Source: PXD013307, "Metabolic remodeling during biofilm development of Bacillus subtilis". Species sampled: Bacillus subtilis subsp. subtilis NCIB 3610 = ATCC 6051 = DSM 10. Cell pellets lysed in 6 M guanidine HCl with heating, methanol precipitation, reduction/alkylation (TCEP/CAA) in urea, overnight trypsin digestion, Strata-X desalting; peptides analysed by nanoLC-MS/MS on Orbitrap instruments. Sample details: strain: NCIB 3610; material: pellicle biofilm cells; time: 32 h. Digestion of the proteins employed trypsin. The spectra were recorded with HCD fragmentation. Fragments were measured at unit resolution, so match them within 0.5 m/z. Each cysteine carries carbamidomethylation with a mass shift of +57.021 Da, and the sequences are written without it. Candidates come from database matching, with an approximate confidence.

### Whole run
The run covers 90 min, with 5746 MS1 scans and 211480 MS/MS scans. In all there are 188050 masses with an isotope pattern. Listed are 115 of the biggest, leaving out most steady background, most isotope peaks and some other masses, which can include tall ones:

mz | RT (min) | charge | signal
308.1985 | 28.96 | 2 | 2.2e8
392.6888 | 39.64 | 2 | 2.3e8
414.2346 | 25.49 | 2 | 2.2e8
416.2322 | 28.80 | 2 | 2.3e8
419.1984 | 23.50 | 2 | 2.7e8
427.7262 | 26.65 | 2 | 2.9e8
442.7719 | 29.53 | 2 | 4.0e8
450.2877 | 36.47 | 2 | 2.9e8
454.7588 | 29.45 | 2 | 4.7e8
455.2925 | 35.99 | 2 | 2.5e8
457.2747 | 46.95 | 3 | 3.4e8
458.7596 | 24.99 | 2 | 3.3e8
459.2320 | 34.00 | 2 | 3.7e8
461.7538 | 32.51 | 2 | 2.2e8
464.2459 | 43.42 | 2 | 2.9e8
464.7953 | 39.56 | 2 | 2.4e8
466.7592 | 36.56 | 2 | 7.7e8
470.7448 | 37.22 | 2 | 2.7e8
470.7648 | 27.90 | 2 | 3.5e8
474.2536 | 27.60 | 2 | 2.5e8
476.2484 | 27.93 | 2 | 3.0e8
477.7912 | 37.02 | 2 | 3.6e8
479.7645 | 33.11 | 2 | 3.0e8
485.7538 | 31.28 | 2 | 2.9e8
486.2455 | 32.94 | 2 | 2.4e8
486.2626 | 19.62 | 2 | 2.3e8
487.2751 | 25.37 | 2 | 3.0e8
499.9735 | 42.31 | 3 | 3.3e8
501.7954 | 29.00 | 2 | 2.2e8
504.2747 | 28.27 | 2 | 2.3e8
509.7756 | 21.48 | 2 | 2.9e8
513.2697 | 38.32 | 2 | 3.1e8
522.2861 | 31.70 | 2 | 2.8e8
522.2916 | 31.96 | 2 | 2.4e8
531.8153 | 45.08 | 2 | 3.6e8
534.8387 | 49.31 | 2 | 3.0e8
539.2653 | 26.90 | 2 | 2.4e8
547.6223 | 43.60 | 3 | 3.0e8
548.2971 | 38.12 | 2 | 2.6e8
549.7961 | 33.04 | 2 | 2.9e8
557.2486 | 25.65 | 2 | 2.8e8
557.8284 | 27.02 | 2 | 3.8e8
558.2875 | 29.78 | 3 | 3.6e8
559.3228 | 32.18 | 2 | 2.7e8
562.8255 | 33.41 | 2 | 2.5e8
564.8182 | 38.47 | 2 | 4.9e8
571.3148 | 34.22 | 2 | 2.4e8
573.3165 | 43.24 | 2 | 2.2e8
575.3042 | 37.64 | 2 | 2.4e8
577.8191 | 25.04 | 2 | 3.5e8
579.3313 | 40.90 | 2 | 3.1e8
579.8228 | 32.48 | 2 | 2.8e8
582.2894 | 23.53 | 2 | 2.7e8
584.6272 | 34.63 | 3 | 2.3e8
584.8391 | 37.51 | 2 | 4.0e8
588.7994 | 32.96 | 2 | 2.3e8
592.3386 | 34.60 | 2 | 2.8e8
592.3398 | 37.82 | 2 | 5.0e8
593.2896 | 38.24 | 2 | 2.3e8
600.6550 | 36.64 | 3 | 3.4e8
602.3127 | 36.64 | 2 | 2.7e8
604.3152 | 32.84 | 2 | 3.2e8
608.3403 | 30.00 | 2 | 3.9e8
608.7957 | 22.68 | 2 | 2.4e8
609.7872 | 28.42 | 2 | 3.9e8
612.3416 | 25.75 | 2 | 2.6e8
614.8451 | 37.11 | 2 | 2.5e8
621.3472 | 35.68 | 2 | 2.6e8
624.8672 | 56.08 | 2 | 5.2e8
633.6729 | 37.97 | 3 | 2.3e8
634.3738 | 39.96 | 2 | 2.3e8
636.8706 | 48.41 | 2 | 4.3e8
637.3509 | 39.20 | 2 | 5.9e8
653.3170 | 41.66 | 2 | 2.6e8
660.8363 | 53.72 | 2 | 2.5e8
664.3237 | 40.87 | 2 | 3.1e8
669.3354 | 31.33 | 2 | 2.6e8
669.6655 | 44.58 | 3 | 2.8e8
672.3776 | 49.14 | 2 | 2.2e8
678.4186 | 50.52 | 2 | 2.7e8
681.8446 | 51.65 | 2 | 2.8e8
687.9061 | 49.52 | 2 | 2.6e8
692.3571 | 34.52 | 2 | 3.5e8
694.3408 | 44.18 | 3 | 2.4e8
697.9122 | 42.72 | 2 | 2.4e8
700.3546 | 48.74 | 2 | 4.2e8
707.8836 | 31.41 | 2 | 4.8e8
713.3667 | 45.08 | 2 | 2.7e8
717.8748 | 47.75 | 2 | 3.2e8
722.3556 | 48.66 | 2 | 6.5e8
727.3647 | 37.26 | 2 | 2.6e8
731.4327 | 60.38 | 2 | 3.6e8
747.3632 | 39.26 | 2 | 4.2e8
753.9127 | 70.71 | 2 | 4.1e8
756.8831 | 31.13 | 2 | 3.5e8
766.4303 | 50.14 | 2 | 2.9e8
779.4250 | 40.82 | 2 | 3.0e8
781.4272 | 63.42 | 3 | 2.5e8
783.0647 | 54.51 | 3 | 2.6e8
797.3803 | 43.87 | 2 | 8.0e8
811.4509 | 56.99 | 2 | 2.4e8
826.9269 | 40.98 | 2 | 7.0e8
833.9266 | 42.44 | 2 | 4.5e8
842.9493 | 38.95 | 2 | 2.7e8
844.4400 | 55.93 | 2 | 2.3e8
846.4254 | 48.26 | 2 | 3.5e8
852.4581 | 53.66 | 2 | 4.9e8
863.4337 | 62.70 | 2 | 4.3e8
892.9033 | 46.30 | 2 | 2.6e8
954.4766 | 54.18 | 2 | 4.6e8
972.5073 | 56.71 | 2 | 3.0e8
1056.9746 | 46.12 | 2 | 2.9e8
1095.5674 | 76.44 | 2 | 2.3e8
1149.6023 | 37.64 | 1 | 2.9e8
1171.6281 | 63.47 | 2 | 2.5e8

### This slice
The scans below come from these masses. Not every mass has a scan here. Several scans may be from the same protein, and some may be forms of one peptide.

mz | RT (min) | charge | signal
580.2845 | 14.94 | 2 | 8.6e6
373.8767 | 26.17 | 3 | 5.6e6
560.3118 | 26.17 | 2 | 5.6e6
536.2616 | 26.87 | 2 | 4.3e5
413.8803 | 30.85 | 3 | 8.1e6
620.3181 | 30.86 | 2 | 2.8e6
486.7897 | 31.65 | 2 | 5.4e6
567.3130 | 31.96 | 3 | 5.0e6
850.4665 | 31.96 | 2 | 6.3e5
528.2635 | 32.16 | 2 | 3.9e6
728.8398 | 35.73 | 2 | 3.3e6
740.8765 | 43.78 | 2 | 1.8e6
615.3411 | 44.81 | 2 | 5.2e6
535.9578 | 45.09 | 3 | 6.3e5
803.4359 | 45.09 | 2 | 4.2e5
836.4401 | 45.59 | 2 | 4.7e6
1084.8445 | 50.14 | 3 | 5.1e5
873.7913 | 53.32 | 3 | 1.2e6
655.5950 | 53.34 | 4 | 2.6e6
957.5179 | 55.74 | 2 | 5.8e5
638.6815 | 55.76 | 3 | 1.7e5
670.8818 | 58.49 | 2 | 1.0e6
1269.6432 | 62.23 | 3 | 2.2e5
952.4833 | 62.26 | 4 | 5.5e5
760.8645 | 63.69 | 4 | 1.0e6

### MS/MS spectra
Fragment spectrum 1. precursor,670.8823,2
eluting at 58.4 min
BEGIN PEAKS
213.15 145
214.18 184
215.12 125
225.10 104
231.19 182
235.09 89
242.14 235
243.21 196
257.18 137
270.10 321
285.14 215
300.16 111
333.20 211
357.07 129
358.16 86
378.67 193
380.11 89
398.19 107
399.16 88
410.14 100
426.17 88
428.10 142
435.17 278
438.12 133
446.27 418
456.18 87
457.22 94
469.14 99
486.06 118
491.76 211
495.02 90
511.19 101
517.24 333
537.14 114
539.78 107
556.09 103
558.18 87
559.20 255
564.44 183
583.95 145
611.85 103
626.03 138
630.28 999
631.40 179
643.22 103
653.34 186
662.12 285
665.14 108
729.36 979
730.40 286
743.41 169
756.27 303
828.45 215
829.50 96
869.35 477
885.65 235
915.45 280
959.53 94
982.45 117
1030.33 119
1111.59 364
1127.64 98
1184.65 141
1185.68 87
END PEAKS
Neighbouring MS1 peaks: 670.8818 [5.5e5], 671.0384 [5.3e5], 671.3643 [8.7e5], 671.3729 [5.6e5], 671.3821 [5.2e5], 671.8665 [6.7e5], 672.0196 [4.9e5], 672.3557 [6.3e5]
Assignments:
333.20,y3 +TGR
446.27,y4 +L
559.20,y5 +L
630.28,y6 +A
729.36,y7 +V
828.45,y8 +V
915.45,y9 +S
1127.64,y11 +PD
564.44,y11++
1184.65,y12 +G
426.17,b5
398.19,a5
631.40,y6 isotope
730.40,y7 isotope
829.50,y8 isotope
1185.68,y12 isotope
Suggested sequence: GVGPDSVVALLTGR (confident, 99%)

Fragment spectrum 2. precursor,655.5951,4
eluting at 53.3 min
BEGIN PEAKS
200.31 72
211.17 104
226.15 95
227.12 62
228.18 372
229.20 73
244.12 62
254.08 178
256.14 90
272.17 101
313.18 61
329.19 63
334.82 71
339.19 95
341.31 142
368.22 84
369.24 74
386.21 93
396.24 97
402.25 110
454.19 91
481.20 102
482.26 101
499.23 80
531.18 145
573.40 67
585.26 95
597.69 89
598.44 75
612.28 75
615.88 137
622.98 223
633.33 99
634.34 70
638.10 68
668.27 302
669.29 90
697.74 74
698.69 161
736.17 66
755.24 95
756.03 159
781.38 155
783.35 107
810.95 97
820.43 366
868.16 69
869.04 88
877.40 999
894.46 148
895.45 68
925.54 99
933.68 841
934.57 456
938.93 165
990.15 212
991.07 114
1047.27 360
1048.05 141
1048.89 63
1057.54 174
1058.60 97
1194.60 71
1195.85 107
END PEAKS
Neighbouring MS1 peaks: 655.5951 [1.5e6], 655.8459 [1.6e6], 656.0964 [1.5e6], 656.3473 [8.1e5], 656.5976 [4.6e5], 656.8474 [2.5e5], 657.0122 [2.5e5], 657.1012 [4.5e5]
Assignments:
402.25,y3 +LNR
531.18,y4 +E
668.27,y5 +H
334.82,y5++
781.38,y6 +I
894.46,y7 +L
1057.54,y8 +Y
1194.60,y9 +H
633.33,y10++ +A
697.74,y11++ +E
755.24,y12++ +D
877.40,y14++ +NE
933.68,y15++ +L
990.15,y16++ +I
1047.27,y17++ +N
736.17,y18+++ +I
256.14,b3 +AAL
313.18,b4 +G
272.17,y2-NH3
810.95,y13-H2O++
396.24,b5-H2O
228.18,a3
386.21,a5
499.23,a6
669.29,y5 isotope
895.45,y7 isotope
1058.60,y8 isotope
Suggested sequence: AALGTINILNEDEAHYLIHELNR (confident, 99%)

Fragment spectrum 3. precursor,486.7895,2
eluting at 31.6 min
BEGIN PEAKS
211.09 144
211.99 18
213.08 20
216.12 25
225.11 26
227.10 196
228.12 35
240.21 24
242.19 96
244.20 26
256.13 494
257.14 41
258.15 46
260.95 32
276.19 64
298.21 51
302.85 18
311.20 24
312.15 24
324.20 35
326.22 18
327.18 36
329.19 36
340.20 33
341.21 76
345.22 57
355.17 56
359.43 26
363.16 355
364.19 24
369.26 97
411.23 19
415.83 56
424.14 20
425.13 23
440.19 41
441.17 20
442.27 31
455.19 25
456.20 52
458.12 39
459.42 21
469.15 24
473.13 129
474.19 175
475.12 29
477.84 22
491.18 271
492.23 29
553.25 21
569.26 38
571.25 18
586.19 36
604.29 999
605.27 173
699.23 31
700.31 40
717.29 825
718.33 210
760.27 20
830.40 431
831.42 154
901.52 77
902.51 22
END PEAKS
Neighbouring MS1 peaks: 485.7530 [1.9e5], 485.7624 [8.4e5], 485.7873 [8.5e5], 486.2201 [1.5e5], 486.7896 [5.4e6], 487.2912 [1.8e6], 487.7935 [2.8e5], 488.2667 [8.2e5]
Assignments:
276.19,y2 +EK
363.16,y3 +S
491.18,y4 +Q
604.29,y5 +L
717.29,y6 +L
830.40,y7 +L
901.52,y8 +A
256.13,b3 +AAL
369.26,b4 +L
258.15,y2-H2O
345.22,y3-H2O
473.13,y4-H2O
474.19,y4-NH3
586.19,y5-H2O
700.31,y6-NH3
341.21,a4
364.19,y3 isotope
475.12,y4-NH3 isotope
492.23,y4 isotope
605.27,y5 isotope
718.33,y6 isotope
831.42,y7 isotope
902.51,y8 isotope
Suggested sequence: AALLLQSEK (confident, 99%)

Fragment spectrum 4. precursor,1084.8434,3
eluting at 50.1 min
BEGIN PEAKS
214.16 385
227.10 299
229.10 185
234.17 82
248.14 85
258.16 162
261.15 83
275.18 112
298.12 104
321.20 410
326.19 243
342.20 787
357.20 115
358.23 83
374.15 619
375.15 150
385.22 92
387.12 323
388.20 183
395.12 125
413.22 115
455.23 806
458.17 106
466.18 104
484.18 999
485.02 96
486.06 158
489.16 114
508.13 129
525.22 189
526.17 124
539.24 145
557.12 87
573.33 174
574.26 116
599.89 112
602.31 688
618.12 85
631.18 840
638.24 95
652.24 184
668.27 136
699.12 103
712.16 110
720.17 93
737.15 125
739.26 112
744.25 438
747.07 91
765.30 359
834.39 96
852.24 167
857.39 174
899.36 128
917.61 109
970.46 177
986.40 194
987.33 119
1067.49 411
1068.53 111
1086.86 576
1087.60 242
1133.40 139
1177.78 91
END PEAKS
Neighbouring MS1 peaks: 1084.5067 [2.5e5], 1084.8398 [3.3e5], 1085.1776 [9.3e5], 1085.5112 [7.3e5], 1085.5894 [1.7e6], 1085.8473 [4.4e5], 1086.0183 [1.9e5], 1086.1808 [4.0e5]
Assignments:
275.18,y2 +QK
388.20,y3 +I
525.22,y4 +H
638.24,y5 +L
986.40,y8 +STC
1133.40,y9 +F
668.27,y11++ +TT
917.61,y16++
214.16,b2 +NV
374.15,b3 +C
1067.49,b9-H2O
899.36,b8 or y7
1177.78,y20++ or b21++
375.15,b3 isotope
987.33,y8 isotope
1068.53,b9-H2O isotope
Suggested sequence: NVCPEVSIWNGYGPTENTTFSTCLHIQK (confident, 99%)

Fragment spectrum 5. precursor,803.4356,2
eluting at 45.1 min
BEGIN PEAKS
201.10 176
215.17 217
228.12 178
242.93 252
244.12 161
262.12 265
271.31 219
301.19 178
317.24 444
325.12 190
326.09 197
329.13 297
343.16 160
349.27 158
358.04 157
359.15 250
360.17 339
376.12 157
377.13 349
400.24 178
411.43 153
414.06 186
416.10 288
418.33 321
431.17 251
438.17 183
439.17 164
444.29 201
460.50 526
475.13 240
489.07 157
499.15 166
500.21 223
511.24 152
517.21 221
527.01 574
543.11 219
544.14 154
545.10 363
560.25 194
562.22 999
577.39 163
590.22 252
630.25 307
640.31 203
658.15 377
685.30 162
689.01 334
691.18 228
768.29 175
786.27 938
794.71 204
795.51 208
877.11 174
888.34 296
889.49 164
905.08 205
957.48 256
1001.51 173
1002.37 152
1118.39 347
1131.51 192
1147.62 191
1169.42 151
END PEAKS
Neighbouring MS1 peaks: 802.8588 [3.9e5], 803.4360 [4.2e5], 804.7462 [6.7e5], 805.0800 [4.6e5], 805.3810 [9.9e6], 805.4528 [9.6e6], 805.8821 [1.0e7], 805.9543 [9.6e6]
Assignments:
460.50,y4
888.34,y8
1001.51,y9 +L
377.13,b3 +GYR
685.30,y6-NH3
360.17,b3-NH3
349.27,a3
577.39,a5
359.15,y3 or b3-H2O
889.49,y8 isotope
Suggested sequence: GYRVELGEIETALR (fairly confident, 90%)

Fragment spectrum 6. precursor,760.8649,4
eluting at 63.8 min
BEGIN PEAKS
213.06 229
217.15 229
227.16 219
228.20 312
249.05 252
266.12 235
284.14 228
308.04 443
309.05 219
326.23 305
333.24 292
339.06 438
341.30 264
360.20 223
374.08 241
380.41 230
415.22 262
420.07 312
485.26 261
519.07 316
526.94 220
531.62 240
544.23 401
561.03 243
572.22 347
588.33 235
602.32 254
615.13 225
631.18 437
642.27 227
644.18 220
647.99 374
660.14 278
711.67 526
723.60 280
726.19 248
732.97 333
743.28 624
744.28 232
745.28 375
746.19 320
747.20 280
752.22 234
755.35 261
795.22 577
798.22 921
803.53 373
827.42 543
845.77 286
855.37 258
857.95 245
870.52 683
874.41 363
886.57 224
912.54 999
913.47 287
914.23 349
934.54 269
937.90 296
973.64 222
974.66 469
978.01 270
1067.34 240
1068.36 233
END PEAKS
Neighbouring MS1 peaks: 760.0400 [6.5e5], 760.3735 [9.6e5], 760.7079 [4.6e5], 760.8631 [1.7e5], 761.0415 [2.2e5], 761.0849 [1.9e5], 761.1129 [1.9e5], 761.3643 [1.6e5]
Assignments:
631.18,y5
380.41,y6++ +K
874.41,y7 +D
973.64,y8 +V
795.22,y13++
711.67,y17+++
803.53,y19+++ +FE
827.42,y20+++ +A
978.01,b16++
213.06,b2-H2O
284.14,b3-H2O
415.22,b4-H2O
544.23,b5-H2O or y9++
Suggested sequence: ETAMEAFEHQDYPFEELVDKLELTR (confident, 99%)

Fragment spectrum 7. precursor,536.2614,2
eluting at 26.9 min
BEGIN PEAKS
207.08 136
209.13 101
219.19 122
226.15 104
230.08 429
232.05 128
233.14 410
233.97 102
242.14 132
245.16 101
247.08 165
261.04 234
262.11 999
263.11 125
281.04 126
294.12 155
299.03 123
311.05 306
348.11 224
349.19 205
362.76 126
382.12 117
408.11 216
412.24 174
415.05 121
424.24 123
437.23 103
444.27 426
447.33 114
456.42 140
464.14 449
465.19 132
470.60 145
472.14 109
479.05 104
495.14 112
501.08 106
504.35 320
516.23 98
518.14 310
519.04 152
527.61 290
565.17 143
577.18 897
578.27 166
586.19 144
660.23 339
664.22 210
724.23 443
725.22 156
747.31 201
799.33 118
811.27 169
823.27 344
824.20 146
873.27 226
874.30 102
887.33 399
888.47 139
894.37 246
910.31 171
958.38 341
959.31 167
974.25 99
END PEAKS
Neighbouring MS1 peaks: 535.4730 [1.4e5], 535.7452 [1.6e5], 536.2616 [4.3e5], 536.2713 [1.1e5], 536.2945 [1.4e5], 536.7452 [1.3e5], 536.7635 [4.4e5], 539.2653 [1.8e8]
Assignments:
262.11,y2 +SR
464.14,y4 +SD
577.18,y5 +L
724.23,y6 +M[Oxidation]
362.76,y6++
887.33,y7 +Y
444.27,y7++
958.38,y8 +A
348.11,b3 +IAY
495.14,b4 +M[Oxidation]
465.19,y4 isotope
578.27,y5 isotope
725.22,y6 isotope
888.47,y7 isotope
959.31,y8 isotope
Suggested sequence: IAYM[Oxidation]LSDSR (confident, 99%)

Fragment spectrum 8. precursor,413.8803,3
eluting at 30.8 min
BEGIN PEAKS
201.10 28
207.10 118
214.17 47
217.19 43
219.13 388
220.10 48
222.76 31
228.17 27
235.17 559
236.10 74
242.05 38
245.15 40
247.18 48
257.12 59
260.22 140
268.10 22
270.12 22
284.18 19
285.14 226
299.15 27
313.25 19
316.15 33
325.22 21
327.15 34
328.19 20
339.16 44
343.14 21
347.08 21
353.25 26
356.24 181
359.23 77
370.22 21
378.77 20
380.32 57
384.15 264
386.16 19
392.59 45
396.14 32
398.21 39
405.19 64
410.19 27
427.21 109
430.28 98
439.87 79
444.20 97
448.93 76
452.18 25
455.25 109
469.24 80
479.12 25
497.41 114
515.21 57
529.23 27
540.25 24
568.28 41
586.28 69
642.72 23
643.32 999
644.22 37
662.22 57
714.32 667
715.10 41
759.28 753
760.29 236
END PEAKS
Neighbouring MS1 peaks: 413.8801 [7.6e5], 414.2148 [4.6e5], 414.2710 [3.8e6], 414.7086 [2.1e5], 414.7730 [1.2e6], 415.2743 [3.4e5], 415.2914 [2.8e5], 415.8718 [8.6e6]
Assignments:
347.08,y3 +GDR
444.20,y4 +P
515.21,y5 +A
662.22,y6 +F
759.28,y7 +P
497.41,y9++ +PH
247.18,b2 +FV
427.21,y4-NH3
219.13,a2
316.15,a3
760.29,y7 isotope
Suggested sequence: FVPHPFAPGDR (confident, 98%)

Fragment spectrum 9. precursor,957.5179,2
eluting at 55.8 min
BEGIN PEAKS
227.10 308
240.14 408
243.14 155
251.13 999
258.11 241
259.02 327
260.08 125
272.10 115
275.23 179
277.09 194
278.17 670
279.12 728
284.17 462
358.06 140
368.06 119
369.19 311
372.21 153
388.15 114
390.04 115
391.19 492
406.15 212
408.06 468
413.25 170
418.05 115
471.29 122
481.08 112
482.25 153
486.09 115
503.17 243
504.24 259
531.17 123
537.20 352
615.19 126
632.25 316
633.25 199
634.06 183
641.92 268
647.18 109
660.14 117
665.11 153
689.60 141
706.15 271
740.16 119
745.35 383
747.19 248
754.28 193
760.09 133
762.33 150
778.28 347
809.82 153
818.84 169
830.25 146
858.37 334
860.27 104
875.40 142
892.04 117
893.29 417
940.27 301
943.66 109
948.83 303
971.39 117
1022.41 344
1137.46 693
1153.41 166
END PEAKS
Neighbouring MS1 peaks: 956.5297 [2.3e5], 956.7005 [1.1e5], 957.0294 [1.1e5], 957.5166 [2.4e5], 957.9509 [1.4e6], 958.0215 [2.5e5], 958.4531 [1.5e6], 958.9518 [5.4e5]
Assignments:
275.23,y2 +QK
388.15,y3 +I
503.17,y4 +D
632.25,y5 +E
745.35,y6 +I
858.37,y7 +I
971.39,y8 +I
227.10,b2 +LL
284.17,b3 +G
258.11,y2-NH3
615.19,y5-NH3
369.19,a4
948.83,precursor-H2O++
Suggested sequence: LLGIECEQIIIEDIQK (confident, 99%)

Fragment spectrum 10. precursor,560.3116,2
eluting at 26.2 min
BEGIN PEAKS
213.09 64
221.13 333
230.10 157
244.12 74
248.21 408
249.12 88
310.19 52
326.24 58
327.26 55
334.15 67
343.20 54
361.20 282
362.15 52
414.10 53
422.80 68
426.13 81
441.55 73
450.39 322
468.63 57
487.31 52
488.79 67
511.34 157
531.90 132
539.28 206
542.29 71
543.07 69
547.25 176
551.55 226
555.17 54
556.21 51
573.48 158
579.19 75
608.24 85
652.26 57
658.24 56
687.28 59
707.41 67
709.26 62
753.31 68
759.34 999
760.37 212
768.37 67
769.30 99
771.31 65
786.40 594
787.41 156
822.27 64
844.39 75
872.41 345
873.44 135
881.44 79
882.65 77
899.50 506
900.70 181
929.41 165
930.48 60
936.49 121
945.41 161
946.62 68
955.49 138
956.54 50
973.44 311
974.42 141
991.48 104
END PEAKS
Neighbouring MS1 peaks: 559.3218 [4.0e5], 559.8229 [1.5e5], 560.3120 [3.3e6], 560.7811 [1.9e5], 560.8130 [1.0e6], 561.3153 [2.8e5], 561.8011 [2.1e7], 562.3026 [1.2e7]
Assignments:
248.21,y2 +TK
361.20,y3 +L
573.48,y5 +PD
786.40,y7 +GR
899.50,y8 +L
450.39,y8++
531.90,y9++ +Y
221.13,b2 +GY
334.15,b3 +L
547.25,b5 +GR
759.34,b7 +PD
872.41,b8 +L
973.44,b9 +T
230.10,y2-H2O
343.20,y3-H2O
768.37,y7-H2O
769.30,y7-NH3
881.44,y8-H2O
955.49,b9-H2O
844.39,a8
551.55,precursor-H2O++
362.15,y3 isotope
760.37,b7 isotope
787.41,y7 isotope
873.44,b8 isotope
900.70,y8 isotope
974.42,b9 isotope
Suggested sequence: GYLGRPDLTK (confident, 99%)

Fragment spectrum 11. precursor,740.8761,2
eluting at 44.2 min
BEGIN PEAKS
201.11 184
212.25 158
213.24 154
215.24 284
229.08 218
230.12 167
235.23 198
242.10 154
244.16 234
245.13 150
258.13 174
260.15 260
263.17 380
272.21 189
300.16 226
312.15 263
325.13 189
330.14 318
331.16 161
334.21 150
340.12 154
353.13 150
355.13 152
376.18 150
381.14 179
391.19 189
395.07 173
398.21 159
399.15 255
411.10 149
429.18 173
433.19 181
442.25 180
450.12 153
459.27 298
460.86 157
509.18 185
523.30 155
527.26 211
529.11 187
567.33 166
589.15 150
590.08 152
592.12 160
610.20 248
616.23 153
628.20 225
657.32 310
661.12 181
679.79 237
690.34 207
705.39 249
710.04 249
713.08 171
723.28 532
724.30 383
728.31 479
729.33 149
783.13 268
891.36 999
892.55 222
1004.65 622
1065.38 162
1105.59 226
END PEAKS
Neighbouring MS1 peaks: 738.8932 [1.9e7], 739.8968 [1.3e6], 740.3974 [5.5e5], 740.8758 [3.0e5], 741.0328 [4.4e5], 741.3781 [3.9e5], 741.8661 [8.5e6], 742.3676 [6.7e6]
Assignments:
272.21,y2 +PR
529.11,y4 +EQ
657.32,y5 +Q
728.31,y6 +A
891.36,y7 +Y
1004.65,y8 +L
1105.59,y9 +T
263.17,b2 +FD
376.18,b3 +L
459.27,b4-H2O
235.23,a2
729.33,y6 isotope
892.55,y7 isotope
Suggested sequence: FDLTLYAQEQPR (confident, 99%)

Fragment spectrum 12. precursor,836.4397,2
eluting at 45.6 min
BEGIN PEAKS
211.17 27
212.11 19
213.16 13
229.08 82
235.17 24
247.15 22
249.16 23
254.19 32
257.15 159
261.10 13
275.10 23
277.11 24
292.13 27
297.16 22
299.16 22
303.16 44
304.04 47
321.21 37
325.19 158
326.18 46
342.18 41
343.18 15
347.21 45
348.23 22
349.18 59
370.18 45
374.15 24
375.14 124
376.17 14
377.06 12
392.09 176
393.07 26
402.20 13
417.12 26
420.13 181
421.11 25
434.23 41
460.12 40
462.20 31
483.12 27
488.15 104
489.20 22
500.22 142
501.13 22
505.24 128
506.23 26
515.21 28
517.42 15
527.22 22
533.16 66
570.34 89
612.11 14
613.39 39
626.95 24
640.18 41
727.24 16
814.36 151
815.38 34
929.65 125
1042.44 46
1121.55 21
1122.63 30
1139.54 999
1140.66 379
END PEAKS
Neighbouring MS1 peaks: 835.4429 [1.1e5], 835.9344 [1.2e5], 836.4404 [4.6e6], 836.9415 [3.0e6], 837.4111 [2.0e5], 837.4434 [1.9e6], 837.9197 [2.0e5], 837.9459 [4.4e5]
Assignments:
304.04,y2 +ER
500.22,y4 +PV
613.39,y5 +L
814.36,y7 +SN
1139.54,y10 +PID
570.34,y10++
626.95,y11++ +L
257.15,b4
420.13,b5 +Y
533.16,b6 +L
483.12,y4-NH3
1121.55,y10-H2O
402.20,b5-H2O
515.21,b6-H2O
229.08,a4
392.09,a5
505.24,a6
421.11,b5 isotope
501.13,y4 isotope
815.38,y7 isotope
1140.66,y10 isotope
Suggested sequence: AGGAYLPIDSNLPVER (confident, 99%)

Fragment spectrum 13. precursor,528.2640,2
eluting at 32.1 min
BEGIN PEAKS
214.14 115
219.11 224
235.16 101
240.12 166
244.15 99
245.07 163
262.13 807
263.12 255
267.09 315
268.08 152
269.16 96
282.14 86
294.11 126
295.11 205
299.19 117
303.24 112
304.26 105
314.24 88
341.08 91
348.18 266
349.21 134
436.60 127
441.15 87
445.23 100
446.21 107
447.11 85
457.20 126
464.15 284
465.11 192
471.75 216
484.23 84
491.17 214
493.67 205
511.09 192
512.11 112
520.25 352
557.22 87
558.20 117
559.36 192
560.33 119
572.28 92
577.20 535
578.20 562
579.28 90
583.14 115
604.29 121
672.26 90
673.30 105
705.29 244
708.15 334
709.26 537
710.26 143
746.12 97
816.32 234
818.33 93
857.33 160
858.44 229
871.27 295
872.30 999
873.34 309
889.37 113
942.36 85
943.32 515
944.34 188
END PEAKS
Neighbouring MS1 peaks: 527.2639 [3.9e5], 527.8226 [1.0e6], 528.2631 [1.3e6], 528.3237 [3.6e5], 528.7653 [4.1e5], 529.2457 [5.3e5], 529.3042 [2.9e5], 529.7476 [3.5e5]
Relative to scan 7, this peptide measures about 15.99 Da lighter. Shared peaks include scan 7's b3, y2, y4 and y5. Moved by the same mass: that scan's y6 to 708.15, y7 to 871.27, y8 to 942.36.
Assignments:
262.13,y2 +SR
464.15,y4 +SD
577.20,y5 +L
708.15,y6 +M
871.27,y7 +Y
942.36,y8 +A
471.75,y8++
348.18,b3 +IAY
245.07,y2-NH3
Suggested sequence: IAYMLSDSR (confident, 99%)

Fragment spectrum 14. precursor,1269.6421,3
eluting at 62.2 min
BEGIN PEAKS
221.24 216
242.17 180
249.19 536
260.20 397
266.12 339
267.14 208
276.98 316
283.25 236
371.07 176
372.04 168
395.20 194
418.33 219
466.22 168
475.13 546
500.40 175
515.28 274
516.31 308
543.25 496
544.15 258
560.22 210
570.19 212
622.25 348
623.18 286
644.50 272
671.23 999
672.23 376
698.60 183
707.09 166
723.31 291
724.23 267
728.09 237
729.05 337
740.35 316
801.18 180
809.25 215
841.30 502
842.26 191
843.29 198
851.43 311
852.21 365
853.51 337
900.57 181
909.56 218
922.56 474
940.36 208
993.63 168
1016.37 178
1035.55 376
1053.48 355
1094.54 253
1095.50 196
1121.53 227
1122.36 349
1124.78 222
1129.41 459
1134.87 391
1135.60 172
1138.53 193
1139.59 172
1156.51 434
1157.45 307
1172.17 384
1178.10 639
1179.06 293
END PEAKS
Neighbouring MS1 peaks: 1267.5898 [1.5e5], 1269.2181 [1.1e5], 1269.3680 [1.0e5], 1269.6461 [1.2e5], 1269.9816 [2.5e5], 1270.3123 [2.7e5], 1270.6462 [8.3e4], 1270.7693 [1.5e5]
Assignments:
260.20,y2 +LK
475.13,y4 +SQ
622.25,y5 +F
723.31,y6 +T
851.43,y7 +Q
1094.54,y9 +NE
276.98,b2 +YI
543.25,b4 +EH
671.23,b5 +Q
841.30,b7 +GI
1156.51,b10 +TTI
922.56,b16++
1053.48,b18++ +FN
1121.53,b19++ +H
1178.10,b20++ +L
242.17,y2-H2O
371.07,y3-NH3
1138.53,b10-H2O
249.19,a2
728.09,b6 or b12++
672.23,b5 isotope
842.26,b7 isotope
1095.50,y9 isotope
1139.59,b10-H2O isotope
1157.45,b10 isotope
Suggested sequence: YIEHQGITTIWLTSSLFNHLTEQNEQTFSQLK (confident, 99%)

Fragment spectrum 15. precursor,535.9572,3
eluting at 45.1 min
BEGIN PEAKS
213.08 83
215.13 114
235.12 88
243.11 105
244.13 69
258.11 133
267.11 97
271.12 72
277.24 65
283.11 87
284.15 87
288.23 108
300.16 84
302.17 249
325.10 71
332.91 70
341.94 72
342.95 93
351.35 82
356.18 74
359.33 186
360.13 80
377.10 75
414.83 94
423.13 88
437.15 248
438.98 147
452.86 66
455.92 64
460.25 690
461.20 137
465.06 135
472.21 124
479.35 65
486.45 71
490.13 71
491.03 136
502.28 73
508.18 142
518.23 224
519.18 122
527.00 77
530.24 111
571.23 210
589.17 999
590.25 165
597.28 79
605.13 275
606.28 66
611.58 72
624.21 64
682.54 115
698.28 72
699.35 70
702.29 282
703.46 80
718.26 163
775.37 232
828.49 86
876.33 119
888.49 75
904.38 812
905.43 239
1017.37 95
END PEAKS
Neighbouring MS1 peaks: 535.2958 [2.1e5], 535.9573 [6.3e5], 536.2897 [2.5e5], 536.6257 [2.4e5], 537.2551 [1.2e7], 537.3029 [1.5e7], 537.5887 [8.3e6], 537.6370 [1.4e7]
Same neutral mass as scan 5, at another charge and at about the same time. Shared peaks include scan 5's b3, y4 and y8.
Assignments:
288.23,y2 +LR
460.25,y4 +TA
589.17,y5 +E
702.29,y6 +I
888.49,y8 +GE
377.10,b3 +GYR
605.13,b5 +VE
718.26,b6 +L
775.37,b7 +G
904.38,b8 +E
452.86,b8++
1017.37,b9 +I
624.21,b11++ +ET
271.12,y2-NH3
571.23,y5-H2O
461.20,y4 isotope
590.25,y5 isotope
703.46,y6 isotope
905.43,b8 isotope
Suggested sequence: GYRVELGEIETALR (confident, 99%)

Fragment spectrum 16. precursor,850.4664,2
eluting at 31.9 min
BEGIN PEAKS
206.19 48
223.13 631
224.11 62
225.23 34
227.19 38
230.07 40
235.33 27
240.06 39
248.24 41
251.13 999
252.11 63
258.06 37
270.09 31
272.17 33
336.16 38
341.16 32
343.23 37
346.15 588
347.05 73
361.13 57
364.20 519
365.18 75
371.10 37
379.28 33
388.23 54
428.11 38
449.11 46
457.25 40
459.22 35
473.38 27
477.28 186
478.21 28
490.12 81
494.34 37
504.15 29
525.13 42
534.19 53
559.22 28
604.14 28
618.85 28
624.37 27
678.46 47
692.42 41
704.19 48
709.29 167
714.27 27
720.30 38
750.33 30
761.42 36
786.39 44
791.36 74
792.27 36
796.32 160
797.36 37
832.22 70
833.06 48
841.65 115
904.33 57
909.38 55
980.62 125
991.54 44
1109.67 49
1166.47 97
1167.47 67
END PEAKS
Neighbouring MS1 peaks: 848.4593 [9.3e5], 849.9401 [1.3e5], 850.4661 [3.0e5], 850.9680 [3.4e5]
Assignments:
388.23,y3 +VNR
525.13,y4 +H
709.29,y6 +PS
796.32,y7 +S
909.38,y8 +L
980.62,y9 +A
1166.47,y11 +GE
251.13,b2 +HL
364.20,b3 +I
477.28,b4 +I
534.19,b5 +G
720.30,b7 +GE
791.36,b8 +A
904.33,b9 +L
991.54,b10 +S
371.10,y3-NH3
346.15,b3-H2O
459.22,b4-H2O
223.13,a2
336.16,a3
841.65,precursor-H2O++
365.18,b3 isotope
478.21,b4 isotope
792.27,b8 isotope
797.36,y7 isotope
1167.47,y11 isotope
Suggested sequence: HLIIGGEALSPSHVNR (confident, 99%)

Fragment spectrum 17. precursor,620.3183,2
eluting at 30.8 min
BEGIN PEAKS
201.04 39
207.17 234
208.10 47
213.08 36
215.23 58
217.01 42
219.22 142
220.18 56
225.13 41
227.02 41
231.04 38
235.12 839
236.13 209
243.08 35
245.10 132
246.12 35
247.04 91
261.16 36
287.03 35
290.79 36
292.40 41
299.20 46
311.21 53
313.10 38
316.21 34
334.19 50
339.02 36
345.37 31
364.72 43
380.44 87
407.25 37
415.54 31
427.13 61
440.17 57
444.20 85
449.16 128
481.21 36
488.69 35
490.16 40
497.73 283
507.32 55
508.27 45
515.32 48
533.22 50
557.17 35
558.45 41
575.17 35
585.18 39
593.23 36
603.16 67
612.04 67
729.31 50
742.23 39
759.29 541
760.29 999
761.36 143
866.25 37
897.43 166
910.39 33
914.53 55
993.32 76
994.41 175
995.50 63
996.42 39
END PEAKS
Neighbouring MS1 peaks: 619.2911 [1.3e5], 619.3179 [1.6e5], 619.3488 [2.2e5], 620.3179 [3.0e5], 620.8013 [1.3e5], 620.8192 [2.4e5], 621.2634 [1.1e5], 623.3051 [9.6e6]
The same neutral mass as scan 8, at another charge and at about the same time. Shared peaks include scan 8's b2, y4, y5, y7 and y9++.
Assignments:
444.20,y4
515.32,y5 +A
759.29,y7 +PF
380.44,y7++
449.16,y8++ +H
993.32,y9 +P
497.73,y9++
247.04,b2 +FV
481.21,b4 +PH
427.13,y4-NH3
742.23,y7-NH3
219.22,a2
316.21,a3
Suggested sequence: FVPHPFAPGDR (confident, 98%)

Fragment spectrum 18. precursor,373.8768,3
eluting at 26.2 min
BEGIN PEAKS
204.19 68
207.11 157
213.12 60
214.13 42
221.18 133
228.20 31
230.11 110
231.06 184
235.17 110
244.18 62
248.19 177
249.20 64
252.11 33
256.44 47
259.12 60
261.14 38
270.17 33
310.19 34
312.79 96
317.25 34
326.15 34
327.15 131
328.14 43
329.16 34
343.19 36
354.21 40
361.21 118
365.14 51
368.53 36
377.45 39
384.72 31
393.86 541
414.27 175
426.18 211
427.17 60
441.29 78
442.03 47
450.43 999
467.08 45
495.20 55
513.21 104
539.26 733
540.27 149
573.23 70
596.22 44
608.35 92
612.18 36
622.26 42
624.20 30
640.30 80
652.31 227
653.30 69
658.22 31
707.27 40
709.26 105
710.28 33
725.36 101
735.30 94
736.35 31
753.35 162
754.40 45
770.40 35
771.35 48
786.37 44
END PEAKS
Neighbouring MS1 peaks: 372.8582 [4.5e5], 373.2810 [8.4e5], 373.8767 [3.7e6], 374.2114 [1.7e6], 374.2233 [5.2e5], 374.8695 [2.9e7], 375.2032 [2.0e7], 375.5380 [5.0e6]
Same neutral mass as scan 10, in a different charge state and at about the same time. Recurring here: that scan's b2, y2, y3, y5, y7 and y8++.
Assignments:
248.19,y2 +TK
361.21,y3 +L
573.23,y5 +PD
786.37,y7 +GR
393.86,y7++
450.43,y8++ +L
221.18,b2 +GY
230.11,y2-H2O
231.06,y2-NH3
Suggested sequence: GYLGRPDLTK (confident, 99%)

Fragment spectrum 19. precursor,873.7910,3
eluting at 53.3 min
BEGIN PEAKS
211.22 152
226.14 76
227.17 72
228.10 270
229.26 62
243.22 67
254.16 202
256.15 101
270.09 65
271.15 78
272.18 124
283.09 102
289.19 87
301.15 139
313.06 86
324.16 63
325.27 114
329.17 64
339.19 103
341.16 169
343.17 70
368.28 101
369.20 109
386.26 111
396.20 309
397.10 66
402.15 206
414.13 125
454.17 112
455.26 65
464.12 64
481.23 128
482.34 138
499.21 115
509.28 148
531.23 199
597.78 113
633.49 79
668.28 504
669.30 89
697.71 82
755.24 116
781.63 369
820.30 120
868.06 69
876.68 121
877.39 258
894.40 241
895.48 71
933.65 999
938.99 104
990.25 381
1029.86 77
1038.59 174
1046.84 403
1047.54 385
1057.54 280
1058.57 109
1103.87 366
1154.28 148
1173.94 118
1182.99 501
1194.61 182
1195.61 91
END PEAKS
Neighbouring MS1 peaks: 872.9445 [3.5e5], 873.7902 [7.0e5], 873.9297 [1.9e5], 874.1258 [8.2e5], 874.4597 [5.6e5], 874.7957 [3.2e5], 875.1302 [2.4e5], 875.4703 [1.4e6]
The same neutral mass as scan 2, in a different charge state and at about the same time. The peaks in common include scan 2's y7, y8, y9, y10++, y12++, y15++, y16++ and y17++.
Assignments:
289.19,y2 +NR
402.15,y3 +L
531.23,y4 +E
668.28,y5 +H
894.40,y7 +LI
1057.54,y8 +Y
1194.61,y9 +H
597.78,y9++
633.49,y10++ +A
755.24,y12++ +DE
820.30,y13++ +E
933.65,y15++ +LN
990.25,y16++ +I
1046.84,y17++ +N
1103.87,y18++ +I
1154.28,y19++ +T
1182.99,y20++ +G
256.15,b3 +AAL
313.06,b4 +G
414.13,b5 +T
271.15,y2-H2O
396.20,b5-H2O
509.28,b6-H2O
228.10,a3
781.63,b15++ or y6
877.39,y14++ or y7-NH3
397.10,b5-H2O isotope
669.30,y5 isotope
895.48,y7 isotope
1058.57,y8 isotope
1195.61,y9 isotope
Suggested sequence: AALGTINILNEDEAHYLIHELNR (confident, 99%)

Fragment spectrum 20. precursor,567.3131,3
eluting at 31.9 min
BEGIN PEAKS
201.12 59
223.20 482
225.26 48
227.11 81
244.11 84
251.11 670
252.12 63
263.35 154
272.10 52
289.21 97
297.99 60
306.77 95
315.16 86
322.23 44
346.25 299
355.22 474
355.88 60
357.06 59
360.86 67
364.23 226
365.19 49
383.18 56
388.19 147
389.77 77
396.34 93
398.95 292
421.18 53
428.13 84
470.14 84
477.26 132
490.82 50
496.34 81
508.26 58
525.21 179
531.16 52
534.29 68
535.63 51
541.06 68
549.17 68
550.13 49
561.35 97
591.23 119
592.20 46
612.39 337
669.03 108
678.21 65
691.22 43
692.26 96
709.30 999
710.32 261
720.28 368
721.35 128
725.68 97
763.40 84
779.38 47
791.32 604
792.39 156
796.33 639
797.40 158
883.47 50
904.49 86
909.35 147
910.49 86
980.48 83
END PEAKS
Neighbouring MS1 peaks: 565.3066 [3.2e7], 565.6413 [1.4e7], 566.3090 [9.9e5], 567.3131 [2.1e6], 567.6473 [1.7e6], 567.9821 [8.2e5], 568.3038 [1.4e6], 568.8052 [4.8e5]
The same neutral mass as scan 16, at another charge and at about the same time. Shared peaks include scan 16's b8, b9, y3, y4, y6, y7, y8 and y9.
Assignments:
289.21,y2 +NR
388.19,y3 +V
525.21,y4 +H
263.35,y4++
306.77,y5++ +S
709.30,y6 +P
355.22,y6++
796.33,y7 +S
909.35,y8 +L
980.48,y9 +A
490.82,y9++
669.03,y13++
725.68,y14++ +I
251.11,b2 +HL
364.23,b3 +I
477.26,b4 +I
534.29,b5 +G
591.23,b6 +G
720.28,b7 +E
791.32,b8 +A
396.34,b8++
904.49,b9 +L
496.34,b10++ +S
763.40,b15++
272.10,y2-NH3
508.26,y4-NH3
691.22,y6-H2O
779.38,y7-NH3
223.20,a2
346.25,b3-H2O or y6-H2O++
612.39,y12++ or y5
692.26,y6-NH3 or a7
561.35,precursor-H2O+++
365.19,b3 isotope
592.20,b6 isotope
710.32,y6 isotope
721.35,b7 isotope
792.39,b8 isotope
797.40,y7 isotope
910.49,y8 isotope
Suggested sequence: HLIIGGEALSPSHVNR (confident, 99%)

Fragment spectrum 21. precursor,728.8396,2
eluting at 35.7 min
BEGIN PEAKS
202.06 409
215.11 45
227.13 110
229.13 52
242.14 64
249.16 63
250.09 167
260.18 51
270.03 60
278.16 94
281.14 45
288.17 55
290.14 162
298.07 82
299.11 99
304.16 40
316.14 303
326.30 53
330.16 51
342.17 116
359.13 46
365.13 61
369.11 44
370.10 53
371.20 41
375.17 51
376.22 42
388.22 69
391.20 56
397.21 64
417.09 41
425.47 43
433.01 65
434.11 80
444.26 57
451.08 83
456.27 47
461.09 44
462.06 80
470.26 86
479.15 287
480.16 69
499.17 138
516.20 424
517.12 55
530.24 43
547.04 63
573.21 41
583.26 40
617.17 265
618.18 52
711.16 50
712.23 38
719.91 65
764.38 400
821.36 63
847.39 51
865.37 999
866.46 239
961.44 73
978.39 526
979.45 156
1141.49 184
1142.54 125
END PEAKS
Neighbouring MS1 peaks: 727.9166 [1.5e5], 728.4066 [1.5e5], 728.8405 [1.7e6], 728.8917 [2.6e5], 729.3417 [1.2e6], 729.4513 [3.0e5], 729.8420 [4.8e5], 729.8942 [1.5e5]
Assignments:
290.14,y2 +DR
516.20,y4 +PE
617.17,y5 +T
764.38,y6 +F
865.37,y7 +T
978.39,y8 +I
1141.49,y9 +Y
202.06,b2 +NS
316.14,b3 +N
479.15,b4 +Y
499.17,y4-NH3
847.39,y7-H2O
961.44,y8-NH3
298.07,b3-H2O
299.11,b3-NH3
461.09,b4-H2O
462.06,b4-NH3
288.17,a3
451.08,a4
719.91,precursor-H2O++
480.16,b4 isotope
517.12,y4 isotope
618.18,y5 isotope
866.46,y7 isotope
979.45,y8 isotope
1142.54,y9 isotope
Suggested sequence: NSNYITFTPEDR (confident, 99%)

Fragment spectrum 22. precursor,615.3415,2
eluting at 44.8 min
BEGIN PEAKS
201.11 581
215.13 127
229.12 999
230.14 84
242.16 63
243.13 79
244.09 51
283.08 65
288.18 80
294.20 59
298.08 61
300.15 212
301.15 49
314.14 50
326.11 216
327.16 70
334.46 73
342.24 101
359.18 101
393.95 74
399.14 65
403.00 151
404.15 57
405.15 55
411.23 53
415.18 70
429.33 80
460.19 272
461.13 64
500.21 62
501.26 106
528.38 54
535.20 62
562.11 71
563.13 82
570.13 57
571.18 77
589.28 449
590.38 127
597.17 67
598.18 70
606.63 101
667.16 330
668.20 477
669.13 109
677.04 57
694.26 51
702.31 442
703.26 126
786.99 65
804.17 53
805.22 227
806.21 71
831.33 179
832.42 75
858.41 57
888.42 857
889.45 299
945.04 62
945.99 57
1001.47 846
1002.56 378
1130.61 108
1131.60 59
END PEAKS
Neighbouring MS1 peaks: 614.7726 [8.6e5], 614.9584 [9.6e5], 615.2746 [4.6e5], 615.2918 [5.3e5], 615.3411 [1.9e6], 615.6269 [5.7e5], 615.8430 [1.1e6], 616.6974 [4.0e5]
Against scan 15, the neutral mass is about 376.18 Da lighter. The peaks in common include that scan's y2, y4, y5, y6 and y8. Moved by the same mass: scan 15's b5 to 229.12 (b2 here), b6 to 342.24 (b3 here), b7 to 399.14 (b4 here), b8 to 528.38 (b5 here).
Assignments:
288.18,y2 +LR
359.18,y3 +A
460.19,y4 +T
589.28,y5 +E
702.31,y6 +I
831.33,y7 +E
888.42,y8 +G
1001.47,y9 +L
501.26,y9++
1130.61,y10 +E
229.12,b2 +VE
342.24,b3 +L
399.14,b4 +G
528.38,b5 +E
571.18,y5-H2O
201.11,a2
314.14,a3
500.21,a5
606.63,precursor-H2O++
461.13,y4 isotope
590.38,y5 isotope
703.26,y6 isotope
832.42,y7 isotope
889.45,y8 isotope
1002.56,y9 isotope
1131.60,y10 isotope
Suggested sequence: VELGEIETALR (confident, 99%)

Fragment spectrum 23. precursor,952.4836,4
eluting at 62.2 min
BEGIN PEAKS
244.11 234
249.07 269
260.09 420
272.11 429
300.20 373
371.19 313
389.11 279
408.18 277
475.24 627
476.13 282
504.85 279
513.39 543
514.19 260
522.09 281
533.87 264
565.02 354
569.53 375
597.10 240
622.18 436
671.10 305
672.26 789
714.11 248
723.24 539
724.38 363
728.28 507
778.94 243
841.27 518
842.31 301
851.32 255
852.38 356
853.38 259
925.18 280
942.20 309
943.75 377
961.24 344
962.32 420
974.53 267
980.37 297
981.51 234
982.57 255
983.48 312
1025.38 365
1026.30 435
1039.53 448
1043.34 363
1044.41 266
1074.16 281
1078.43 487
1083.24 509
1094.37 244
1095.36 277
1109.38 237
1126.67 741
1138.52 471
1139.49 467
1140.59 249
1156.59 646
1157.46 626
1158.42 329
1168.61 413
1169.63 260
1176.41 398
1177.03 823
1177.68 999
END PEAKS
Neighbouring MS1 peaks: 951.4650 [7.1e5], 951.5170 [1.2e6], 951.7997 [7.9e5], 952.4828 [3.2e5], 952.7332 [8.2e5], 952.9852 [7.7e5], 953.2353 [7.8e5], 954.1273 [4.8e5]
The same neutral mass as scan 14, in a different charge state and at about the same time. Shared peaks include that scan's b7, b10, y2, y4, y5, y6, y7 and y9.
Assignments:
260.09,y2 +LK
475.24,y4 +SQ
622.18,y5 +F
723.24,y6 +T
851.32,y7 +Q
980.37,y8 +E
1094.37,y9 +N
982.57,y16++
1177.03,y20++
272.11,b4++
671.10,b5 +Q
728.28,b6 +G
841.27,b7 +I
942.20,b8 +T
1043.34,b9 +T
522.09,b9++
1156.59,b10 +I
249.07,a2
778.94,b13++ or y20-H2O+++
842.31,b7 isotope
981.51,y8 isotope
1044.41,b9 isotope
Suggested sequence: YIEHQGITTIWLTSSLFNHLTEQNEQTFSQLK (confident, 99%)

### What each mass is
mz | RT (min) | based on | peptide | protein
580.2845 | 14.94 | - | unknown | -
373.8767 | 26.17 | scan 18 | GYLGRPDLTK | ppsC
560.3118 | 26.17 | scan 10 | GYLGRPDLTK | ppsC
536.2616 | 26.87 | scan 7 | IAYM[Oxidation]LSDSR | ppsC
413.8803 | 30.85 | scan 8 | FVPHPFAPGDR | ppsC
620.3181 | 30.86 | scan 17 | FVPHPFAPGDR | ppsC
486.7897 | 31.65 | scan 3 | AALLLQSEK | ppsC
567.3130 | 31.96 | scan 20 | HLIIGGEALSPSHVNR | ppsC
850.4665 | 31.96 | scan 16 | HLIIGGEALSPSHVNR | ppsC
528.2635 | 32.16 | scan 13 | IAYMLSDSR | ppsC
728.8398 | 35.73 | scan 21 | NSNYITFTPEDR | ppsC
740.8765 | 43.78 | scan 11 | FDLTLYAQEQPR | ppsC
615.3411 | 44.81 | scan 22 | VELGEIETALR | ppsC
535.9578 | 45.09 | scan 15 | GYRVELGEIETALR | ppsC
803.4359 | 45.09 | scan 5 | GYRVELGEIETALR | ppsC
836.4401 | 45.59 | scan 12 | AGGAYLPIDSNLPVER | ppsC
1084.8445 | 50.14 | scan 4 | NVCPEVSIWNGYGPTENTTFSTCLHIQK | ppsC
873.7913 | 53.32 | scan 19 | AALGTINILNEDEAHYLIHELNR | ppsC
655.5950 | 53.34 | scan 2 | AALGTINILNEDEAHYLIHELNR | ppsC
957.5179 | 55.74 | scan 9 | LLGIECEQIIIEDIQK | ppsC
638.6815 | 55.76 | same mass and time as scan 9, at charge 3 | LLGIECEQIIIEDIQK | ppsC
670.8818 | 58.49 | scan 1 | GVGPDSVVALLTGR | ppsC
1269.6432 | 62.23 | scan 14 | YIEHQGITTIWLTSSLFNHLTEQNEQTFSQLK | ppsC
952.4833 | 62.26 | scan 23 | YIEHQGITTIWLTSSLFNHLTEQNEQTFSQLK | ppsC
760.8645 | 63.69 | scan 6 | ETAMEAFEHQDYPFEELVDKLELTR | ppsC

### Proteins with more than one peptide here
- Scans 1, 2, 3, 4, 5, 6, 7, 8, 9, 10, 11, 12, 13, 14, 15, 16, 17, 18, 19, 20, 21, 22 and 23: 16 peptides of Plipastatin synthase subunit C (ppsC, P39847). These scans cover residues 1358-1382, 1424-1435, 1474-1496, 1551-1564, 1578-1611, 1616-1631, 1676-1687, 1730-1777, 1780-1807, 1852-1861, 1864-1874 and 1904-1917 of its 2555 residues.